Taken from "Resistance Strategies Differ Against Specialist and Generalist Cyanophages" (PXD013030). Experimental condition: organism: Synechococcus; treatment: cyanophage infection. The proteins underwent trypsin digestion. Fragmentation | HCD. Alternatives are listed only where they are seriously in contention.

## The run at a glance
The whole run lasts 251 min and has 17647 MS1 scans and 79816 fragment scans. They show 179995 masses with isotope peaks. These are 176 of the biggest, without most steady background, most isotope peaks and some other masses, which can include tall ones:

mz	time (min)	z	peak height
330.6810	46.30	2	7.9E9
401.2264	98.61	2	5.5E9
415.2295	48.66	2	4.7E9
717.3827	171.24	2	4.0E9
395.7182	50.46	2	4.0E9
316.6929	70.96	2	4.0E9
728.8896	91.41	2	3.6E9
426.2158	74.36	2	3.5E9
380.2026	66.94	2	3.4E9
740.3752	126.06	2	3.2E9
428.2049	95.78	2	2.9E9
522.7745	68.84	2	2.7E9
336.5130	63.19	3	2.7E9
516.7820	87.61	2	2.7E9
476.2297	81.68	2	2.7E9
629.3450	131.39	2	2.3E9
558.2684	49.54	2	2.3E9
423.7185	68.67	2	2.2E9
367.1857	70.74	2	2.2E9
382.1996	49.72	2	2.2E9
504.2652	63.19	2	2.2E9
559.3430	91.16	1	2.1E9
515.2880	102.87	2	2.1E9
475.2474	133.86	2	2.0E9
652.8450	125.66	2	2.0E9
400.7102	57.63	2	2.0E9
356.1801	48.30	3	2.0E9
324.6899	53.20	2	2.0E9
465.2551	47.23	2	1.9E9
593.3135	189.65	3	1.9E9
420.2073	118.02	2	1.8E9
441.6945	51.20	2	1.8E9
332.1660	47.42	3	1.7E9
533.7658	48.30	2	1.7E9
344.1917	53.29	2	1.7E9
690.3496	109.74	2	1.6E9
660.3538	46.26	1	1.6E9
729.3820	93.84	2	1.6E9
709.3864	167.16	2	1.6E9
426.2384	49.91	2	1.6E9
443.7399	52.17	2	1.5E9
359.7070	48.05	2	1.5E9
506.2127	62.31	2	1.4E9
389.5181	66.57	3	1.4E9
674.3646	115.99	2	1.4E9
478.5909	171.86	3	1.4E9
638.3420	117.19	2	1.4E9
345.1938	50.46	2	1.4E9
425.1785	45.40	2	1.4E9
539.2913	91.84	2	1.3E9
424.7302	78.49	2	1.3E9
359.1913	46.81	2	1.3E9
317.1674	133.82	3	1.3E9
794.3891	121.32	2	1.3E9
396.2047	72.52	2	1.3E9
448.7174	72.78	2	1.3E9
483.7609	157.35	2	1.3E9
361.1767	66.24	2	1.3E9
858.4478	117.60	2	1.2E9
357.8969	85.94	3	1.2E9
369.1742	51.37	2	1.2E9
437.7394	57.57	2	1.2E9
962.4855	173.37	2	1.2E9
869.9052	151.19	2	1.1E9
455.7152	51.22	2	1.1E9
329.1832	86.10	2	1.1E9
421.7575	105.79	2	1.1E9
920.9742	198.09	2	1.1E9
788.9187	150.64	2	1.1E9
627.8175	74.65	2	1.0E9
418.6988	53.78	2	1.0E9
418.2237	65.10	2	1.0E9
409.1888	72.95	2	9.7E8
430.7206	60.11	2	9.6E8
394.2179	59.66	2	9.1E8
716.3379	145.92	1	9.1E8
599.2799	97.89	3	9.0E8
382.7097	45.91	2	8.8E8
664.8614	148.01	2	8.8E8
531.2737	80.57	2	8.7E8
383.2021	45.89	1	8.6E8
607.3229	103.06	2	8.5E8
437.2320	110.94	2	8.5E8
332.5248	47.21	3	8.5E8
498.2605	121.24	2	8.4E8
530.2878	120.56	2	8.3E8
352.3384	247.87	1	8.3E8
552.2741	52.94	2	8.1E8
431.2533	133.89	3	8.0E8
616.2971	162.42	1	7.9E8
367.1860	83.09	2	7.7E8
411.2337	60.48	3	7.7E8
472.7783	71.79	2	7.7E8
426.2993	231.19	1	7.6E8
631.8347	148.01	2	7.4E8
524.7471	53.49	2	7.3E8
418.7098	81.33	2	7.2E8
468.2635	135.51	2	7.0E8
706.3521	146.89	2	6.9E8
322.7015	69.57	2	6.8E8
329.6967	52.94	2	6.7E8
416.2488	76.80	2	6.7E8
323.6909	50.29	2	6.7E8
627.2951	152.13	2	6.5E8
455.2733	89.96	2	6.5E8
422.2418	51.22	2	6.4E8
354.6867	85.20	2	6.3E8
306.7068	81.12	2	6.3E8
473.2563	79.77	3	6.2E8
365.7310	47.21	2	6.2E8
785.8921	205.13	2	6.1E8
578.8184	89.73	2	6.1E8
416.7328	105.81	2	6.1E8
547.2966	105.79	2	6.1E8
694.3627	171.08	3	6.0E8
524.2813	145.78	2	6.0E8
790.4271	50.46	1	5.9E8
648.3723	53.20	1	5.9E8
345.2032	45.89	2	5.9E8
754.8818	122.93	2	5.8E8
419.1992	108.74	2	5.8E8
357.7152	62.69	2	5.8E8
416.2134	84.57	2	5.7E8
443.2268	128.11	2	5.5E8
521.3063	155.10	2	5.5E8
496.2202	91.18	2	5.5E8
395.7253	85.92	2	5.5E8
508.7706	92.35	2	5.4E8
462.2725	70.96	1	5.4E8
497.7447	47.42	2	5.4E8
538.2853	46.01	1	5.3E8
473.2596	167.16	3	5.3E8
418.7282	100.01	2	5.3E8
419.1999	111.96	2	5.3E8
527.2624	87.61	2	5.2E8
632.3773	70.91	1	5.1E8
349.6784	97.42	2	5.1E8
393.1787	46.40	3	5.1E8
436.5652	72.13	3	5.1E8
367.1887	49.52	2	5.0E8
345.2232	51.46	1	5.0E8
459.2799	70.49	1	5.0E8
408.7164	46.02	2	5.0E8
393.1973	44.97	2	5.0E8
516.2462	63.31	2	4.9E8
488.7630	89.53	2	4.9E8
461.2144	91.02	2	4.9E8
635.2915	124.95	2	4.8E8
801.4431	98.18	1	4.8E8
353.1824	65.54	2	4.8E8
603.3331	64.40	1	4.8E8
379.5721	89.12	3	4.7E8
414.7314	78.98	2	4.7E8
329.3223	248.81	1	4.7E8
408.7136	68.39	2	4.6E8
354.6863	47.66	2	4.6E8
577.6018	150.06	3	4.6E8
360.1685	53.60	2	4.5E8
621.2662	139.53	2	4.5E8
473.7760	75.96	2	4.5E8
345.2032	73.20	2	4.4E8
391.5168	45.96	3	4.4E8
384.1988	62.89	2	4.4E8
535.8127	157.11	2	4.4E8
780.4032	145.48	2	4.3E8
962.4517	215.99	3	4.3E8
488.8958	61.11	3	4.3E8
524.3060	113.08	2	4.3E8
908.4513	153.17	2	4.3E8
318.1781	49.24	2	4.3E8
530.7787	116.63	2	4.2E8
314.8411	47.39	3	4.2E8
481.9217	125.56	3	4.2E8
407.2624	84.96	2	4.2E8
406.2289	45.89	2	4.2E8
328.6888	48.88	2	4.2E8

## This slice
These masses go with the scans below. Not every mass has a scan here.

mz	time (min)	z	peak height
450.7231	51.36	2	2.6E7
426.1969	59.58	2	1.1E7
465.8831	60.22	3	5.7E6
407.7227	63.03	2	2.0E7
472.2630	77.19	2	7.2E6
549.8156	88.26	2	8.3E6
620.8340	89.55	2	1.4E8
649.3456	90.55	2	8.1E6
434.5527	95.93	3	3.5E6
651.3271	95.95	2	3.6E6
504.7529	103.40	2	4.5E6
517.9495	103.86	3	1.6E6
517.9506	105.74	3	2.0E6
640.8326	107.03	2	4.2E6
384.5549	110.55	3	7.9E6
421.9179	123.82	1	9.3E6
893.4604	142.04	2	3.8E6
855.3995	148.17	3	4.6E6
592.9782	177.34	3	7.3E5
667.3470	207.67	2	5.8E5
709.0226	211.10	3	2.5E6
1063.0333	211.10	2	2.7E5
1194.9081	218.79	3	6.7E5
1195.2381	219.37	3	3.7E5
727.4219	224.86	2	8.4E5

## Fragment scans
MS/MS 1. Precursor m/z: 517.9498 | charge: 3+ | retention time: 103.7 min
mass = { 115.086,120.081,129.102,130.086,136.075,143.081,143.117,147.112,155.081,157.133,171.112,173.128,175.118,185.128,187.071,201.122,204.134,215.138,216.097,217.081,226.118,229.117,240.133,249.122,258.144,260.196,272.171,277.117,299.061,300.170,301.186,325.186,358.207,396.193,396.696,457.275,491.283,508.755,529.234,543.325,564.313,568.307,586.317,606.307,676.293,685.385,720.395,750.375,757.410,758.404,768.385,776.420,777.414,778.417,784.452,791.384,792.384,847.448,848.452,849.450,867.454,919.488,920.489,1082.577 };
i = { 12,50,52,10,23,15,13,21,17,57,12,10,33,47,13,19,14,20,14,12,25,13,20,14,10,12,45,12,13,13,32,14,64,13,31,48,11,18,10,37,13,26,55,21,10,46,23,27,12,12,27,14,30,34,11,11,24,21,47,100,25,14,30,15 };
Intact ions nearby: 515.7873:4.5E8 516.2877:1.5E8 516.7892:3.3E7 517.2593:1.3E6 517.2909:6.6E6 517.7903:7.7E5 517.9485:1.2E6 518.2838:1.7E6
What each peak is:
y1-18 129.102
y1-17 130.086
y1 147.112
y2 204.134
b2-18 240.133
b2 258.144
y3 301.186
internal PQV 325.186
y4 358.207
y5 457.275
b5-18 564.313
y6 586.317
y7 685.385
b7-18 750.375
b7 768.385
p^2 776.420
y8 784.452
b8-18 849.450
b8 867.454
Possible identities: {"EKPQVGEVVQ[+0.9840]VGPGK": 0.99}

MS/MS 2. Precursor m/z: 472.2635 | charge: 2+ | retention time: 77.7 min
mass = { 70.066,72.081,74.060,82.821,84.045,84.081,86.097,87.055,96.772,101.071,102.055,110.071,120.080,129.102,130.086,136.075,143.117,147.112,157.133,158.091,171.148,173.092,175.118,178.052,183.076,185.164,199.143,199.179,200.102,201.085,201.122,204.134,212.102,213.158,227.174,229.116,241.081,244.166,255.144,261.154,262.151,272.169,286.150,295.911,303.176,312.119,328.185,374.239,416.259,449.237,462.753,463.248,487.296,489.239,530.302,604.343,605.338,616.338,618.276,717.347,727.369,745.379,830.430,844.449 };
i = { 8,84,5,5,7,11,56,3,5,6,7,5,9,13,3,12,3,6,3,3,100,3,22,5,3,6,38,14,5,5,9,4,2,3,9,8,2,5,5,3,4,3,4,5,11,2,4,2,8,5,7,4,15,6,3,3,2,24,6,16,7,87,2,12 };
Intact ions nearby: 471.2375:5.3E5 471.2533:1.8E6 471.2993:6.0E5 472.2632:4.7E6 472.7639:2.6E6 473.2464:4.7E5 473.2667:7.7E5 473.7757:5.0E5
What each peak is:
immonium V 72.081
immonium E-18 84.045
immonium L/I 86.097
immonium Q 101.071
immonium E 102.055
y1-17 158.091
a2 171.148
internal EA-28 173.092
y1 175.118
internal EA-18 183.076
b2 199.143
internal EA 201.085
internal VE-28 201.122
internal VE 229.116
y2-17 286.150
y2 303.176
b3 328.185
y3 416.259
y4 487.296
y5 616.338
y6-18 727.369
y6 745.379
y7 844.449
Possible identities: {"VVEEALQR": 0.99}

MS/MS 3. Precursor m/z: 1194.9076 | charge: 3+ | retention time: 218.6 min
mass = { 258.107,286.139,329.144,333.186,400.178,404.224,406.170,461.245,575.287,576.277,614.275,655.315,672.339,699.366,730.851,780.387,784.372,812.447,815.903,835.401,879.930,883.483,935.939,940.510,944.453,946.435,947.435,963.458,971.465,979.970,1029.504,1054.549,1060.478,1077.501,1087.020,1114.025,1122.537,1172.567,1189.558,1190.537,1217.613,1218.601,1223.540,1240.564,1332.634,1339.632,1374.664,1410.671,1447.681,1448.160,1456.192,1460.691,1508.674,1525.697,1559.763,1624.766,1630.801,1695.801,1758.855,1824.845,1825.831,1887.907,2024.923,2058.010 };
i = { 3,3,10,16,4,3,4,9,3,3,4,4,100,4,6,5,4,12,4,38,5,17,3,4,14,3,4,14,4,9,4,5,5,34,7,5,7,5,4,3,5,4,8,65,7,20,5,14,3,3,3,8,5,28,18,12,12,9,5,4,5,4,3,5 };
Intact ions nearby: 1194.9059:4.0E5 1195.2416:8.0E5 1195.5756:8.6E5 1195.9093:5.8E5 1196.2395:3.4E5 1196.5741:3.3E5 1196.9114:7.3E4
What each peak is:
internal QE 258.107
internal AVD 286.139
internal AQE 329.144
y3 333.186
internal AQEA 400.178
y4 404.224
internal YNQ 406.170
y5 461.245
y6 575.287
y7-17 655.315
y7 672.339
b6 699.366
b13^2 730.851
b14^2 780.387
b7 812.447
b15^2 815.903
y8 835.401
b16^2 879.930
b8 883.483
b17-17^2 935.939
b9 940.510
b17^2 944.453
y9-17 946.435
y9-17 13C 947.435
y9 963.458
b18-17^2 971.465
b18^2 979.970
b19^2 1029.504
b10 1054.549
y10-17 1060.478
y10 1077.501
b20^2 1087.020
b21-17^2 1114.025
b21^2 1122.537
b11 1217.613
y11-17 1223.540
y11 1240.564
b12 1332.634
y12 1339.632
b25^2 1374.664
y13 1410.671
b26-17^2 1447.681
b26^2 1456.192
b13 1460.691
y14-17 1508.674
y14 1525.697
b14 1559.763
y15 1624.766
b15 1630.801
y16 1695.801
b16 1758.855
y17 1824.845
b17 1887.907
b19 2058.010
Possible identities: {"LEAAEK[+57.0215]LAGNYDQVAQEAVDAVYNQYPNGATGR": 0.45, "LEAAE[+57.0215]KLAGNYDQVAQEAVDAVYNQYPNGATGR": 0.15, "LE[+57.0215]AAEKLAGNYDQVAQEAVDAVYNQYPNGATGR": 0.15}

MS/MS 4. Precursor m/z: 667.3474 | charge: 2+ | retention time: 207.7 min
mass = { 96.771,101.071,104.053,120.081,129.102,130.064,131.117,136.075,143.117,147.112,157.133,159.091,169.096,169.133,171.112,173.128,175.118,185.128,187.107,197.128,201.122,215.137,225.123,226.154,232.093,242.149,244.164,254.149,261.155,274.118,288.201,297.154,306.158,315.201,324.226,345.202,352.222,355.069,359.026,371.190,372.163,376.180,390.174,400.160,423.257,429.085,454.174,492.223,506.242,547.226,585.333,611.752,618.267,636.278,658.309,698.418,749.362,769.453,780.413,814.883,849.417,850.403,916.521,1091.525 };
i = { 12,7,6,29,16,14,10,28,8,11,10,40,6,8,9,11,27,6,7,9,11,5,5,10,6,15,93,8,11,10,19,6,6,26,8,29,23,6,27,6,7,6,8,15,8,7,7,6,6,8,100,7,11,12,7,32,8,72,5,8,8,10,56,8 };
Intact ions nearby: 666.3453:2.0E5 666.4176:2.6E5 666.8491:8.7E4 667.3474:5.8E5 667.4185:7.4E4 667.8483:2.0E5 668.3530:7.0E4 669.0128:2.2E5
What each peak is:
immonium F 120.081
internal AI-28 157.133
immonium W 159.091
internal PA 169.096
y1 175.118
internal AI 185.128
b3 232.093
internal SW 274.118
y2 288.201
b4-18 400.160
internal SWFA 492.223
b5-18 547.226
y5 585.333
b6-18 618.267
b6 636.278
y6 698.418
b7 749.362
y7 769.453
y8 916.521
Possible identities: {"SGSWFAIPAELR": 0.99}

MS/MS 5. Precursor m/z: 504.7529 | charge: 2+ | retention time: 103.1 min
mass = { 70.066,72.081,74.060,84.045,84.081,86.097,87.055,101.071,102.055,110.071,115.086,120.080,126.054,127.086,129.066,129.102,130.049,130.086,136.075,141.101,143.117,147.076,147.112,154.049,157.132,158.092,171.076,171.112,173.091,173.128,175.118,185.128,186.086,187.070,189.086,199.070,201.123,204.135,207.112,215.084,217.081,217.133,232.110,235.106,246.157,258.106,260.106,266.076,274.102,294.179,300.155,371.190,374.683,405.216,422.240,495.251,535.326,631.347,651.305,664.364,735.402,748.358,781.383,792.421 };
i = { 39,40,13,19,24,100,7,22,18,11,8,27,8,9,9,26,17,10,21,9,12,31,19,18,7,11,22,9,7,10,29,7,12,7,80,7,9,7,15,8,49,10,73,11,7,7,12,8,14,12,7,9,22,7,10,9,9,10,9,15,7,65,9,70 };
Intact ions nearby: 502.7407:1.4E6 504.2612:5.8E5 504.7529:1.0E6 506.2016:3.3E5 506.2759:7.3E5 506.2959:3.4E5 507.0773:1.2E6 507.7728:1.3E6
What each peak is:
immonium E-18 84.045
immonium K-17 84.081
immonium L/I 86.097
immonium Q 101.071
immonium E 102.055
immonium F 120.080
y1-18 129.102
y1-17 130.086
y1 147.112
a2 189.086
b2-18 199.070
b2 217.081
internal EGA 258.106
b3 274.102
y2 294.179
internal EIQ 371.190
y3-17 405.216
y3 422.240
y4 535.326
y5 664.364
y6 735.402
y7 792.421
Possible identities: {"SEGAEIQFK": 0.99}

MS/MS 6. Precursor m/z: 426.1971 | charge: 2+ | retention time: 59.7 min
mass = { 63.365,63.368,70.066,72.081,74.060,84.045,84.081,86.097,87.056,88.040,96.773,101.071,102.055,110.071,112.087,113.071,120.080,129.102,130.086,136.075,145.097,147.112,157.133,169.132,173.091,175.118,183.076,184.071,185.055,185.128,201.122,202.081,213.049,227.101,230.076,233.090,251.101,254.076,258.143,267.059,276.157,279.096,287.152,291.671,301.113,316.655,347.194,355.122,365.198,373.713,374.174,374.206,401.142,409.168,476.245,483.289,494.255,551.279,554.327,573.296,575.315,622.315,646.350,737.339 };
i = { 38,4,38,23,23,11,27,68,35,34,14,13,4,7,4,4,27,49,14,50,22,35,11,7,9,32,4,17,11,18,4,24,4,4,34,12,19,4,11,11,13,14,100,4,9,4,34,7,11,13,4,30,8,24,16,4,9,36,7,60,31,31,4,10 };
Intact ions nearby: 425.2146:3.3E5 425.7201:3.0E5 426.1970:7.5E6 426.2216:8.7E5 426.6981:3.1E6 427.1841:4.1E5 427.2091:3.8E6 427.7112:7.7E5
What each peak is:
immonium E-18 84.045
immonium K-17 84.081
a1 87.056
immonium D 88.040
immonium E 102.055
immonium F 120.080
y1-18 129.102
y1-17 130.086
y1 147.112
a2 202.081
b2-17 213.049
b2 230.076
y2-18 258.143
y2 276.157
b3 301.113
y3 347.194
y4-18 476.245
y4 494.255
y5 551.279
y6 622.315
y7 737.339
Possible identities: {"NDAGFAEK": 0.99}

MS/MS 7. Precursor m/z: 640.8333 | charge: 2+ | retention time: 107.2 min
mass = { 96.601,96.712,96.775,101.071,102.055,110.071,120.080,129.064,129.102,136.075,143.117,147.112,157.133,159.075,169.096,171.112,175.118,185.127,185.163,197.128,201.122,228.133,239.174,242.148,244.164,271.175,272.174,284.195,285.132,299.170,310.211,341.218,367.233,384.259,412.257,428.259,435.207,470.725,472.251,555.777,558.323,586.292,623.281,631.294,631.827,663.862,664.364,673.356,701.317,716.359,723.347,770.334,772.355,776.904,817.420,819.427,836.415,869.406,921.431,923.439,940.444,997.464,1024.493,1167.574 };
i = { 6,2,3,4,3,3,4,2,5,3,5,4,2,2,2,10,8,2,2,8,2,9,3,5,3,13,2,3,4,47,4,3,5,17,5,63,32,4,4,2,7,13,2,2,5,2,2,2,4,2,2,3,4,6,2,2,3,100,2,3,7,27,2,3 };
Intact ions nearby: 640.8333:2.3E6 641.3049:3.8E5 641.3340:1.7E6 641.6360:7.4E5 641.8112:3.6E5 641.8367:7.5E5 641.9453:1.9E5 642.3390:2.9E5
What each peak is:
internal GA-28 101.071
immonium E 102.055
internal GA 129.064
a2 143.117
internal AP 169.096
b2 171.112
y1 175.118
internal GIG 228.133
internal IGA 242.148
b3 284.195
internal GIGA 299.170
b4 341.218
a5 384.259
b5 412.257
y8^2 435.207
y9^2 470.725
y4 472.251
y11^2 555.777
y5 586.292
p-18^2 631.827
y6 701.317
y7 772.355
y8 869.406
y9 940.444
y10 997.464
y12 1167.574
Possible identities: {"IGIGAPADNPAER": 0.99}

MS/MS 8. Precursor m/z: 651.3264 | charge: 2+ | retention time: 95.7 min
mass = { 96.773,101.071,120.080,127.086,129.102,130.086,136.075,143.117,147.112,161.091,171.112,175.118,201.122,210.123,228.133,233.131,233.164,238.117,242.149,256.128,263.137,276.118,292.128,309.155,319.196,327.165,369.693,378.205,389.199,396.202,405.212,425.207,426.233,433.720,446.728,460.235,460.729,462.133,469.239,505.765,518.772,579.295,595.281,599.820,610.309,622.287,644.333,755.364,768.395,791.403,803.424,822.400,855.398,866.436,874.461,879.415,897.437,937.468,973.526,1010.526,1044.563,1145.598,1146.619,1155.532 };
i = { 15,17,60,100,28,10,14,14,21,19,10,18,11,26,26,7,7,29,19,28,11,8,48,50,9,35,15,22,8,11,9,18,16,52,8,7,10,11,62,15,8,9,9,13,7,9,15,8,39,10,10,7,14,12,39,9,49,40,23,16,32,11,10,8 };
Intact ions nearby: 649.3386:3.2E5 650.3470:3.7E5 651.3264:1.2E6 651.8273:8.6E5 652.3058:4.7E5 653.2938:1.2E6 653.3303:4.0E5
What each peak is:
immonium Q 101.071
immonium F 120.080
y1-18 129.102
y1-17 130.086
y1 147.112
b3 292.128
b4 405.212
y9^2 505.765
y10^2 579.295
y7 768.395
y8 897.437
y9 1010.526
b11 1155.532
Possible identities: {"SGFIEGGHQLEK": 0.90}

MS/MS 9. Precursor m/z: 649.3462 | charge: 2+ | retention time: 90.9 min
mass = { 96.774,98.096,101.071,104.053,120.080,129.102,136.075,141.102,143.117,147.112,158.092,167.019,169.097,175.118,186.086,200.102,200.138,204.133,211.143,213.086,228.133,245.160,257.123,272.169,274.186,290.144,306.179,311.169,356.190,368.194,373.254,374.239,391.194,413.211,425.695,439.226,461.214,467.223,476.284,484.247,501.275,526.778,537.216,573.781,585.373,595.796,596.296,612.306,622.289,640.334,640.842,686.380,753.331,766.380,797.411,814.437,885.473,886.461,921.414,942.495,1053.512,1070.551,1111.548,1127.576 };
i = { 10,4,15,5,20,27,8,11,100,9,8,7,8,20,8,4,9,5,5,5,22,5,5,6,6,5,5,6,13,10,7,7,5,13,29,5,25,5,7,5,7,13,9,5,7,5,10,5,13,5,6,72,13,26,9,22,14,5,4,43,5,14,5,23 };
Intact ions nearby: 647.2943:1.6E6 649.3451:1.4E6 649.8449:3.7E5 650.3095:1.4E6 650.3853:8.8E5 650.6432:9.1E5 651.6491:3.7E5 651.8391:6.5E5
What each peak is:
immonium Q 101.071
a1 143.117
y1-17 158.092
y1 175.118
internal GQ 186.086
internal AQ 200.102
a2 200.138
b2 228.133
internal QGA 257.123
y2 274.186
b3 356.190
y3 373.254
b4 413.211
b5-17 467.223
b5 484.247
y10-18^2 526.778
b6 612.306
p-18^2 640.334
p-18^2 13C 640.842
y6 686.380
y7-17 797.411
y7 814.437
y8 885.473
y9 942.495
y10 1070.551
y11 1127.576
Possible identities: {"[+57.0215]-LGQGAQPTDVVR": 0.85}

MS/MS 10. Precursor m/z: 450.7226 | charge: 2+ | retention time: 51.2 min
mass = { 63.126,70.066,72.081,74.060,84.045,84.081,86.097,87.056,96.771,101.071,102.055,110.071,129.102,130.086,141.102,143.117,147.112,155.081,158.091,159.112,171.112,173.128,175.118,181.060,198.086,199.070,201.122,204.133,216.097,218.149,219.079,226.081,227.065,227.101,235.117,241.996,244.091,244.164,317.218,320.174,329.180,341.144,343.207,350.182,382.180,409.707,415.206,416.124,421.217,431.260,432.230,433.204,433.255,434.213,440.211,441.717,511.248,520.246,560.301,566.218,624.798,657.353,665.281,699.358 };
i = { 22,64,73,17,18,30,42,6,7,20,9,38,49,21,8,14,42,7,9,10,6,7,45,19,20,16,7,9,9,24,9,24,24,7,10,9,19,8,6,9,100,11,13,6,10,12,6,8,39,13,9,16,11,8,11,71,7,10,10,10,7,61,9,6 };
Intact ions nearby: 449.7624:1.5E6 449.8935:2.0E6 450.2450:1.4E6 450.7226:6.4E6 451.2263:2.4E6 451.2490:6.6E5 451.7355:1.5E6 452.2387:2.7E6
What each peak is:
immonium P 70.066
immonium V 72.081
immonium E-18 84.045
immonium K-17 84.081
immonium N 87.056
a1 101.071
immonium E 102.055
y1-18 129.102
y1-17 130.086
internal VA-28 143.117
y1 147.112
internal VA 171.112
y2-17 201.122
a2 216.097
y2 218.149
b2-18 226.081
b2-17 227.065
internal PE 227.101
b2 244.091
y3 317.218
y6-18^2 320.174
y6^2 329.180
b3 341.144
y4 431.260
internal PENV 440.211
p-18^2 441.717
internal PENVA 511.248
y5 560.301
b5-18 566.218
y6 657.353
b6-18 665.281
Possible identities: {"QDPENVAK": 0.99}

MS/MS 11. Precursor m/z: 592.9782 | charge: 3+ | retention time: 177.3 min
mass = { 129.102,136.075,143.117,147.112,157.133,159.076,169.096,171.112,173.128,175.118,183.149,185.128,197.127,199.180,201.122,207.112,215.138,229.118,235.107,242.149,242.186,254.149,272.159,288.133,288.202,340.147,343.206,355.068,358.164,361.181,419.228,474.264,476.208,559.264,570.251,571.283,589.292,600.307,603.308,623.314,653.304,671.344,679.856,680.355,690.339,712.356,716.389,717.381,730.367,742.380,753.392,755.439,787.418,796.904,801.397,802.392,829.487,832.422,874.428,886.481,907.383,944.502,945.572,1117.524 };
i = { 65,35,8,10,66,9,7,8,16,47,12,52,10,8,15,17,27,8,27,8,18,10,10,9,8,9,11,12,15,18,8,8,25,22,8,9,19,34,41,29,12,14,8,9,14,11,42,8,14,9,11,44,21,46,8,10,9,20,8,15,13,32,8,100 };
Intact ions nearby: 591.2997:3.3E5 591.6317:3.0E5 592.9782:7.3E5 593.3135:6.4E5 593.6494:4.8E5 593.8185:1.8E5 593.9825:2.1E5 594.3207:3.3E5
What each peak is:
internal LG-28 143.117
a2 157.133
internal AS 159.076
internal LG 171.112
y1 175.118
b2 185.128
internal TL-18 197.127
internal LD-28 201.122
internal SF-28 207.112
internal TL 215.138
internal LD 229.118
internal SF 235.107
internal LK 242.186
b3-18 254.149
b3 272.159
y3 361.181
b4 419.228
y4 476.208
y10^2 559.264
y5-18 571.283
y5 589.292
y11^2 623.314
y12-17^2 671.344
y12^2 679.856
y12^2 13C 680.355
y6 690.339
y13^2 753.392
y14^2 796.904
y15^2 832.422
y8 907.383
y10 1117.524
Possible identities: {"LASFLKPLGC[+57.0215]TLDADR": 0.99}

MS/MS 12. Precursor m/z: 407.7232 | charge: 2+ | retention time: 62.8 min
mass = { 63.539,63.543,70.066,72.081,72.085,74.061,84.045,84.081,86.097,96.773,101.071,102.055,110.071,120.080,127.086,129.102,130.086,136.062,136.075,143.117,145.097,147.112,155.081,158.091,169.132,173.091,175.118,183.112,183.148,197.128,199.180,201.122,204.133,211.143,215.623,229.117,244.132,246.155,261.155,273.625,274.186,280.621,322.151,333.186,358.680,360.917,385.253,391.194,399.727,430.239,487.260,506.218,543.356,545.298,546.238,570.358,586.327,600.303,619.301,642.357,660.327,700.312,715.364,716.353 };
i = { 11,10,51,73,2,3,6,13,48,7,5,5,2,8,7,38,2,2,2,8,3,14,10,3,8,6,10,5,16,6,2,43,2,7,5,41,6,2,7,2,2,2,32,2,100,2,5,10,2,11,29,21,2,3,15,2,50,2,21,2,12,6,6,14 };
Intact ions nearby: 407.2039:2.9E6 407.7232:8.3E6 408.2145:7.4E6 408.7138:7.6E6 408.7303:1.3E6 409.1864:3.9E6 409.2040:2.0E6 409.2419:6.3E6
What each peak is:
immonium P 70.066
immonium V 72.081
immonium T 74.061
immonium E-18 84.045
immonium E 102.055
y1-17 158.091
y1 175.118
a2 201.122
y4^2 215.623
b2 229.117
y5^2 244.132
y3 333.186
y4 430.239
y5 487.260
y6 586.327
y7 715.364
Possible identities: {"VEVGPGTR": 0.99}

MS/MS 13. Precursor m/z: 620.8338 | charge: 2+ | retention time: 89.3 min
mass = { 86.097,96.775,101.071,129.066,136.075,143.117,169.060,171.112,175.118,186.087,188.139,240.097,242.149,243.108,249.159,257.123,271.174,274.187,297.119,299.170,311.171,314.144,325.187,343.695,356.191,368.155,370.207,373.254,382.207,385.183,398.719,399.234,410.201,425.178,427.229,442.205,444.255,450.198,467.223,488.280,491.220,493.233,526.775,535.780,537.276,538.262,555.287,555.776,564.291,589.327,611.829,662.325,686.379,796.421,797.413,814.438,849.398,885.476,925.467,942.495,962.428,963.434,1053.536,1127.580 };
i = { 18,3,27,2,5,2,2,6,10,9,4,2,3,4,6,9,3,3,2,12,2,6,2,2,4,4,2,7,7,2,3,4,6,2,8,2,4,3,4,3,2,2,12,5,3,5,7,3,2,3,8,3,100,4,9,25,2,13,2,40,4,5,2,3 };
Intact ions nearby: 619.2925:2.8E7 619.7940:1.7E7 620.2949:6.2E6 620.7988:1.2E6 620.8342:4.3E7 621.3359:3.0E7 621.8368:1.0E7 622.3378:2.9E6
Relative to scan 9, the neutral mass is about 57.02 Da lighter. Shared peaks include that scan's y1, y2, y3, y6, y7, y8, y9 and y11. Shifted by that mass: that scan's b2 to 171.112, b3 to 299.170, b4 to 356.191, b5 to 427.229, b6 to 555.287.
What each peak is:
immonium L/I 86.097
immonium Q 101.071
internal GA 129.066
a2 143.117
b2 171.112
y1 175.118
internal GQ 186.087
internal GQG 243.108
internal QGA 257.123
a3 271.174
y2 274.187
b3 299.170
internal GQGA 314.144
y6^2 343.695
b4 356.191
y3 373.254
internal QGAQ 385.183
y7-18^2 398.719
a5 399.234
b5-17 410.201
b5 427.229
y4 488.280
y10-18^2 526.775
y10^2 535.780
b6-18 537.276
b6-17 538.262
b6 555.287
y11-17^2 555.776
y11^2 564.291
y5 589.327
p-18^2 611.829
y6 686.379
y7-18 796.421
y7-17 797.413
y7 814.438
y8 885.476
y9-17 925.467
y9 942.495
y10-17 1053.536
y11 1127.580
Possible identities: {"LGQGAQPTDVVR": 0.99}

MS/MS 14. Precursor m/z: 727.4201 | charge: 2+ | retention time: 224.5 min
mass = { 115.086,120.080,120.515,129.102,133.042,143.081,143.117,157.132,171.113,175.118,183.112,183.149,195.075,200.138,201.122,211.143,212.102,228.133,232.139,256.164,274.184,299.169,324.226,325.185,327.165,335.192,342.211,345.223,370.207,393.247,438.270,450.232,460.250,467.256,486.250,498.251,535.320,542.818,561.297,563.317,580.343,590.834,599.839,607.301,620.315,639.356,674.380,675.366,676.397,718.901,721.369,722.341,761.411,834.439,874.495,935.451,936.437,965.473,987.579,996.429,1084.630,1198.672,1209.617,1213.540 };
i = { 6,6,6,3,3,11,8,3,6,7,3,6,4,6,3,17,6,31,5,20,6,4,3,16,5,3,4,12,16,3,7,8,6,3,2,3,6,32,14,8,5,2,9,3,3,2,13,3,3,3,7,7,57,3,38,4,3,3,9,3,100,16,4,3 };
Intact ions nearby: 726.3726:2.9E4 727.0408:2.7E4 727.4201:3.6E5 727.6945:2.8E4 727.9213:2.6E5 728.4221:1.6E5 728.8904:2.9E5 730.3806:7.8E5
What each peak is:
a2 115.086
b2 143.081
internal LG-28 143.117
internal LG 171.113
y1 175.118
internal LS-18 183.112
internal PL-28 183.149
internal LN-28 200.138
internal LS 201.122
internal PL 211.143
internal NP 212.102
internal LN 228.133
y2 232.139
b3 256.164
internal ALN 299.169
internal PLL 324.226
internal LNP 325.185
a4 342.211
y3 345.223
b4 370.207
internal LNPL 438.270
b5-17 450.232
y4 460.250
b5 467.256
y10^2 542.818
y5 561.297
b6-17 563.317
b6 580.343
y11-18^2 590.834
y11^2 599.839
y6 674.380
b7-17 676.397
p-17^2 718.901
y7 761.411
y8 874.495
y9 987.579
y10 1084.630
y11 1198.672
Possible identities: {"AALNPLLSLTDLGR": 0.99}

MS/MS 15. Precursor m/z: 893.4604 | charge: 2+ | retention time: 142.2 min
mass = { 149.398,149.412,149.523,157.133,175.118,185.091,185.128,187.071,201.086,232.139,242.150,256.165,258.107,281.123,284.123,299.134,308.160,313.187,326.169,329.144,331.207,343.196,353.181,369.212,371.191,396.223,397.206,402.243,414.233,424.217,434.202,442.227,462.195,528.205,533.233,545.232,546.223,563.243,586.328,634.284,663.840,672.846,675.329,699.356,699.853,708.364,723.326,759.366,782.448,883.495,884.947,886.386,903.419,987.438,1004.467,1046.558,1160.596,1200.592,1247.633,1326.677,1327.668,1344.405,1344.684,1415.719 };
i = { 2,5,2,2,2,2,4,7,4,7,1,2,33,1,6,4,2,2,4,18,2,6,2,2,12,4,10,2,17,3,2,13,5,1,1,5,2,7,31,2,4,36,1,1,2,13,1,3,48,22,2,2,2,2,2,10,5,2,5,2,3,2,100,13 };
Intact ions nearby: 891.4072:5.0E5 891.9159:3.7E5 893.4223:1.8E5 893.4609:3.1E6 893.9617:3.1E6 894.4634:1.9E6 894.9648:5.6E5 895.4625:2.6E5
What each peak is:
internal AL-28 157.133
y1 175.118
internal PS 185.091
internal AL 185.128
b2 187.071
internal EA 201.086
y2 232.139
internal ALA 256.165
b3 258.107
internal PSN-18 281.123
internal PSN 299.134
y3 331.207
a4 343.196
b4-18 353.181
internal LAPS 369.212
b4 371.191
y4 402.243
a5 414.233
b5-18 424.217
b5 442.227
internal PSNY 462.195
internal PSNYT 563.243
y6 586.328
y13-18^2 663.840
y13^2 672.846
y14-18^2 699.356
y14-17^2 699.853
y14^2 708.364
b8-17 723.326
y8 782.448
y9 883.495
p-17^2 884.947
b9-17 886.386
b9 903.419
b10-17 987.438
b10 1004.467
y10 1046.558
y11 1160.596
b12 1200.592
y12 1247.633
y13-18 1326.677
y13-17 1327.668
y13 1344.684
y14 1415.719
Possible identities: {"GEALAPSNYTPVPSAVGR": 0.99}

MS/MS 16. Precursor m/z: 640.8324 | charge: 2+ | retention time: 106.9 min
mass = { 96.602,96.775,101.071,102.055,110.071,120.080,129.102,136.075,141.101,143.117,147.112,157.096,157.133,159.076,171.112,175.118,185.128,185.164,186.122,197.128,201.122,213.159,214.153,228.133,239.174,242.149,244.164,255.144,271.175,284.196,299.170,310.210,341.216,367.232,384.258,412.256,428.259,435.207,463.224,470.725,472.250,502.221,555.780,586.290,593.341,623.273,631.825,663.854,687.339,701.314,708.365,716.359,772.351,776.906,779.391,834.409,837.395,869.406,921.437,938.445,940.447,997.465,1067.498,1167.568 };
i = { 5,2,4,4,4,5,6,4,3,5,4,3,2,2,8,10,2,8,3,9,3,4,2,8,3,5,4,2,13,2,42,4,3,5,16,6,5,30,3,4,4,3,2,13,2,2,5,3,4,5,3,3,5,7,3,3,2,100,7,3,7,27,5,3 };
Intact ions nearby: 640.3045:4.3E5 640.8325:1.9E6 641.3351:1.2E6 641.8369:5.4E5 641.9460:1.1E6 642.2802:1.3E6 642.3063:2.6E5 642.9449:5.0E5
The same precursor as scan 7 and at about the same time. Shared peaks include that scan's y7, y8, y8^2, y9, y9^2, y10, y11^2 and y12.
What each peak is:
immonium E 102.055
a2 143.117
b2 171.112
y1 175.118
internal GIG 228.133
internal IGA 242.149
b3 284.196
internal GIGA 299.170
b4 341.216
a5 384.258
b5 412.256
y8^2 435.207
y9^2 470.725
y4 472.250
y11^2 555.780
y5 586.290
p-18^2 631.825
y6 701.314
y7 772.351
y8 869.406
y9 940.447
y10 997.465
y12 1167.568
Possible identities: {"IGIGAPADNPAER": 0.99}

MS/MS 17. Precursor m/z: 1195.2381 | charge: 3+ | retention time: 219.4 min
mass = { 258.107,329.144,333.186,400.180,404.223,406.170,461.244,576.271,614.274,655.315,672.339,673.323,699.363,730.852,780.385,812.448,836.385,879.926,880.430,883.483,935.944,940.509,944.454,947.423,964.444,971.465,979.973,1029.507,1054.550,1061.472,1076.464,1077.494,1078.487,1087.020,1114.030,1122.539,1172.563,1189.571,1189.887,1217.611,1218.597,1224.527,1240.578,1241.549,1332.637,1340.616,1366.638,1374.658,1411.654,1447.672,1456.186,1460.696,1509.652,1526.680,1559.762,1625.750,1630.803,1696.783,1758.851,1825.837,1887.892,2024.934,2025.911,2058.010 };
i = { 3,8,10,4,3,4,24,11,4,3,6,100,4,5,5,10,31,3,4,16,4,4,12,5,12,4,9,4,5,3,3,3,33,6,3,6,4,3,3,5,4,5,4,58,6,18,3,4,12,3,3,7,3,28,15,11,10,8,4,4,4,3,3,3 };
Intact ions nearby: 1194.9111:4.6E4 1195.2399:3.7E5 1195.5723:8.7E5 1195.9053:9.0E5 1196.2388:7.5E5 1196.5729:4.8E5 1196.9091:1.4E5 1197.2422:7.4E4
What each peak is:
y3 333.186
y4 404.223
y5 461.244
y7-17 655.315
y7 672.339
b16^2 880.430
b17-18^2 935.944
b18-18^2 971.465
y10 1077.494
b21-18^2 1114.030
b22^2 1172.563
b11 1218.597
b25-17^2 1366.638
b26-18^2 1447.672
b32-17^2 1696.783
Possible identities: {"LEAAEK[+58.0055]LAGNYDQVAQEAVDAVYNQYPNGATGR": 0.25}

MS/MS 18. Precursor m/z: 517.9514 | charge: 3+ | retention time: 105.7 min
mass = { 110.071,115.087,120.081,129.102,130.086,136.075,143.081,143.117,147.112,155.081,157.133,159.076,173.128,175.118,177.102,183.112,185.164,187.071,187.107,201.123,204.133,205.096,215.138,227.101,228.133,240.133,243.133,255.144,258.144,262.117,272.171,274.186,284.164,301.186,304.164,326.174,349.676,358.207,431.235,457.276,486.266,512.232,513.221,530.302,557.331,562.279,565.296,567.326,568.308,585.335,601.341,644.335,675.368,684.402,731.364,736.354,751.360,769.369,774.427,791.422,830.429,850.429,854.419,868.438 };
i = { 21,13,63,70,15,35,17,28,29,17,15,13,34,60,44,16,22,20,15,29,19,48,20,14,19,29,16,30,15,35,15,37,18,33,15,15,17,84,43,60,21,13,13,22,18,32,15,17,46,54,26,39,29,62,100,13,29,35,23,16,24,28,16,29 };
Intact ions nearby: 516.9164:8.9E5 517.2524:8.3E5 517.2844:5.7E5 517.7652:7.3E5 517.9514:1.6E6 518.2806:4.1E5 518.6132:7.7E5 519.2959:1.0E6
Same precursor as scan 1, but 2 min later. A modification may sit on another residue here, which would move the fragments between the two sites. Recurring here: scan 1's b2, y1, y2, y3, y4 and y5.
What each peak is:
y1-18 129.102
y1-17 130.086
y1 147.112
y2-17 187.107
y2 204.133
b2-18 240.133
b2 258.144
y3 301.186
y4 358.207
y5 457.276
internal PQ[+0.9840]VGE 512.232
b5-18 565.296
y6-17 568.308
y6 585.335
y7 684.402
b7-18 751.360
b7 769.369
b8-18 850.429
b8 868.438
Possible identities: {"EKPQ[+0.9840]VGEVVQVGPGK": 0.95}

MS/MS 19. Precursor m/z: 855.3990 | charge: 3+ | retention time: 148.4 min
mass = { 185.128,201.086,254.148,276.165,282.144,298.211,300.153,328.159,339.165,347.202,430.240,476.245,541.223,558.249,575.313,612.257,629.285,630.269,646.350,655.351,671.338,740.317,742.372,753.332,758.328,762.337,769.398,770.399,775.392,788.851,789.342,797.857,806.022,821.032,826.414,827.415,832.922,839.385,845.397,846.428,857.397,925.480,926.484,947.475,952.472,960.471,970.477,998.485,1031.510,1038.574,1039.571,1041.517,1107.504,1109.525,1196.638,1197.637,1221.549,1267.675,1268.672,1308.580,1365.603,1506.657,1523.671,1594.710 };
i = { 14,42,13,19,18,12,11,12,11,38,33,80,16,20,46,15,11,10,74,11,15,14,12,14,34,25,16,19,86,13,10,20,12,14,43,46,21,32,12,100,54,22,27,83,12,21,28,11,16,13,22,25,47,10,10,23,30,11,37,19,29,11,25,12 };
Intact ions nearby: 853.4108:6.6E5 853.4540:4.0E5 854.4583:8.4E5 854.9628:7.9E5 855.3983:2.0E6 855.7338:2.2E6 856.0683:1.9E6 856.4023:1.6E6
What each peak is:
internal LA 185.128
b2 201.086
y2 276.165
b3-18 282.144
b3 300.153
b4-18 339.165
y3 347.202
y4 476.245
b6-18 541.223
y5 575.313
b7-18 612.257
b7 630.269
y6 646.350
b8-18 740.317
y15-18^2 753.332
b8 758.328
y15^2 762.337
y7 775.392
y16-18^2 788.851
y16-17^2 789.342
y16^2 797.857
b9-18 839.385
y17-18^2 845.397
y8 846.428
b9 857.397
y9 947.475
b10-18 952.472
b10 970.477
b11 1041.517
y10 1107.504
y11 1221.549
y12 1308.580
y13 1365.603
y15 1523.671
y16 1594.710
Possible identities: {"EAVGSDAQVLAGTGSNC[+57.0215]TAEAVEATR": 0.99}

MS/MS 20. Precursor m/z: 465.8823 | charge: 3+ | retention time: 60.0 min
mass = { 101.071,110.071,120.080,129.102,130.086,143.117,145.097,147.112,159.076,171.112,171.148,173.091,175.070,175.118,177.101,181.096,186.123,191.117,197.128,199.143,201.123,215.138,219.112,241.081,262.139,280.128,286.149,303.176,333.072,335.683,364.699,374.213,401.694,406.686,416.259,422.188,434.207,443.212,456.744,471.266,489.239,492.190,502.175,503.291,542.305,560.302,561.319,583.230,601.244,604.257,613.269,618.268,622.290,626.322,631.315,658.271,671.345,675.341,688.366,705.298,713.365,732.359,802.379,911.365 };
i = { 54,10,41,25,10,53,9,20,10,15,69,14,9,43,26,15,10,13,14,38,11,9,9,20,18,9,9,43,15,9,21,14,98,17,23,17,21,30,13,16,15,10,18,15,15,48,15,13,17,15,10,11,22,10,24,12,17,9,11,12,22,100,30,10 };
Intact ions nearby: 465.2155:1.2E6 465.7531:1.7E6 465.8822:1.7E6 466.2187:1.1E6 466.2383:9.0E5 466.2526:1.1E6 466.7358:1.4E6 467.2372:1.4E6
What each peak is:
immonium F 120.080
y1-18 129.102
y1-17 130.086
a2 143.117
y1 147.112
b2 171.112
y2 262.139
b6^2 335.683
y4 492.190
y10-18^2 604.257
y10^2 613.269
y8 911.365
Possible identities: {"AVEK[+57.0215]ANSFDDDK": 0.30, "AVE[+57.0215]KANSFDDDK": 0.05}

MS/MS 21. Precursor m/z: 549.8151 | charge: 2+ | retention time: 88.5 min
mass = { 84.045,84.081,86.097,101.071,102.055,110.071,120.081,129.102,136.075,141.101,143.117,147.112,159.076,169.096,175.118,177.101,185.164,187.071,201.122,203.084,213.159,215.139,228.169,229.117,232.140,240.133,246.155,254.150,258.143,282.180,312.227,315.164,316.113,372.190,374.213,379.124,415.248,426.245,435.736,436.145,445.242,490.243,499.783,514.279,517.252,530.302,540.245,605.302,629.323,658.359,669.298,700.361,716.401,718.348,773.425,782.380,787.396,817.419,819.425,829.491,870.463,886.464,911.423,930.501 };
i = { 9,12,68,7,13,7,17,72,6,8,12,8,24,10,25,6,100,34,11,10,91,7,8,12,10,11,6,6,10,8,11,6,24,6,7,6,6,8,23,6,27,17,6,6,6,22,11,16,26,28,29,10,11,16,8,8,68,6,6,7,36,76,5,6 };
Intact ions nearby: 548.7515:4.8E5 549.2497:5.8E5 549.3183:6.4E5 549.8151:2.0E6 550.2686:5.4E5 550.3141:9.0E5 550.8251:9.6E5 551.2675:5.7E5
What each peak is:
immonium E-18 84.045
immonium L/I 86.097
immonium Q 101.071
immonium E 102.055
y1 175.118
a2 185.164
internal VE-28 201.122
b2 213.159
internal VE 229.117
y2 246.155
b3 312.227
y3 374.213
y5 530.302
y6 658.359
y7 787.396
y8 886.464
Possible identities: {"LVVEQGVQAR": 0.99}

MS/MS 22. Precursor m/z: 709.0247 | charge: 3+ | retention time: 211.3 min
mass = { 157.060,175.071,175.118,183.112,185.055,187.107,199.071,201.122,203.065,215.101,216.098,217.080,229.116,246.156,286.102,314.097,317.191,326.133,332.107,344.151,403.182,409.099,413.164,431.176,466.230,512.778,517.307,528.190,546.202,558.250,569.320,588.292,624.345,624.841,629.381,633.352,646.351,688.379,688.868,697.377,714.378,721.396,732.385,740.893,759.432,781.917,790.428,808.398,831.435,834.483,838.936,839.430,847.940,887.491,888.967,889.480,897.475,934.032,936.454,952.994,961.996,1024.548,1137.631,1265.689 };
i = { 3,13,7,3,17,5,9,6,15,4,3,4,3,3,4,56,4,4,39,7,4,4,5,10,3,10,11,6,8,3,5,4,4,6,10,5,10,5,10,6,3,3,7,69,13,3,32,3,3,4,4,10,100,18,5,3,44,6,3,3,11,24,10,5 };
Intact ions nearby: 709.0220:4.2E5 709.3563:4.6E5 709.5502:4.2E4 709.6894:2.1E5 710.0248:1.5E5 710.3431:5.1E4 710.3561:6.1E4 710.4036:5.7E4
What each peak is:
a2 175.071
y1 175.118
internal SL-18 183.112
b2-18 185.055
internal VS 187.107
internal SE-18 199.071
internal SL 201.122
b2 203.065
internal VD 215.101
internal SQ 216.098
internal SE 217.080
internal EV 229.116
y2 246.156
b3-18 314.097
y3 317.191
b3 332.107
a4 403.182
b4-18 413.164
b4 431.176
y9^2 512.778
y5 517.307
b5-18 528.190
b5 546.202
y10^2 569.320
y11-18^2 624.345
y11-17^2 624.841
y11^2 633.352
y6 646.351
y12-18^2 688.379
y12-17^2 688.868
y12^2 697.377
y13-17^2 732.385
y13^2 740.893
y7 759.432
y14-17^2 781.917
y14^2 790.428
y15-18^2 838.936
y15-17^2 839.430
y15^2 847.940
y8 887.491
y16-17^2 888.967
y16^2 897.475
y17-18^2 952.994
y17^2 961.996
y9 1024.548
y10 1137.631
y11 1265.689
Possible identities: {"DSEVDVSQQLHQLESLAAR": 0.99}

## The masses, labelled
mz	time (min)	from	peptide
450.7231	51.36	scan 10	QDPENVAK
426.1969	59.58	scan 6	NDAGFAEK
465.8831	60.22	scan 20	AVEK[+57.0215]ANSFDDDK (only a guess)
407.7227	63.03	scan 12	VEVGPGTR
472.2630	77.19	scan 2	VVEEALQR
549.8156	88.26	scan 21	LVVEQGVQAR
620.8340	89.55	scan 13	LGQGAQPTDVVR
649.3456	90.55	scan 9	[+57.0215]-LGQGAQPTDVVR
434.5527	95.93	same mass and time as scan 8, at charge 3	SGFIEGGHQLEK
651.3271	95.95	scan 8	SGFIEGGHQLEK
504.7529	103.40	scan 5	SEGAEIQFK
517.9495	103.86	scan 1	EKPQVGEVVQ[+0.9840]VGPGK
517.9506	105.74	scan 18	EKPQ[+0.9840]VGEVVQVGPGK
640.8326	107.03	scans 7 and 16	IGIGAPADNPAER
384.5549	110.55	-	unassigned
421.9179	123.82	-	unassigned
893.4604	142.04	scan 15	GEALAPSNYTPVPSAVGR
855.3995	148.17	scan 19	EAVGSDAQVLAGTGSNC[+57.0215]TAEAVEATR
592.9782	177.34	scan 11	LASFLKPLGC[+57.0215]TLDADR
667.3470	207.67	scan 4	SGSWFAIPAELR
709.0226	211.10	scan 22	DSEVDVSQQLHQLESLAAR
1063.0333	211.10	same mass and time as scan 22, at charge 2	DSEVDVSQQLHQLESLAAR
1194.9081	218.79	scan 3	LEAAEK[+57.0215]LAGNYDQVAQEAVDAVYNQYPNGATGR (only a guess)
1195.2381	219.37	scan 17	LEAAEK[+58.0055]LAGNYDQVAQEAVDAVYNQYPNGATGR (only a guess)
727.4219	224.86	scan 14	AALNPLLSLTDLGR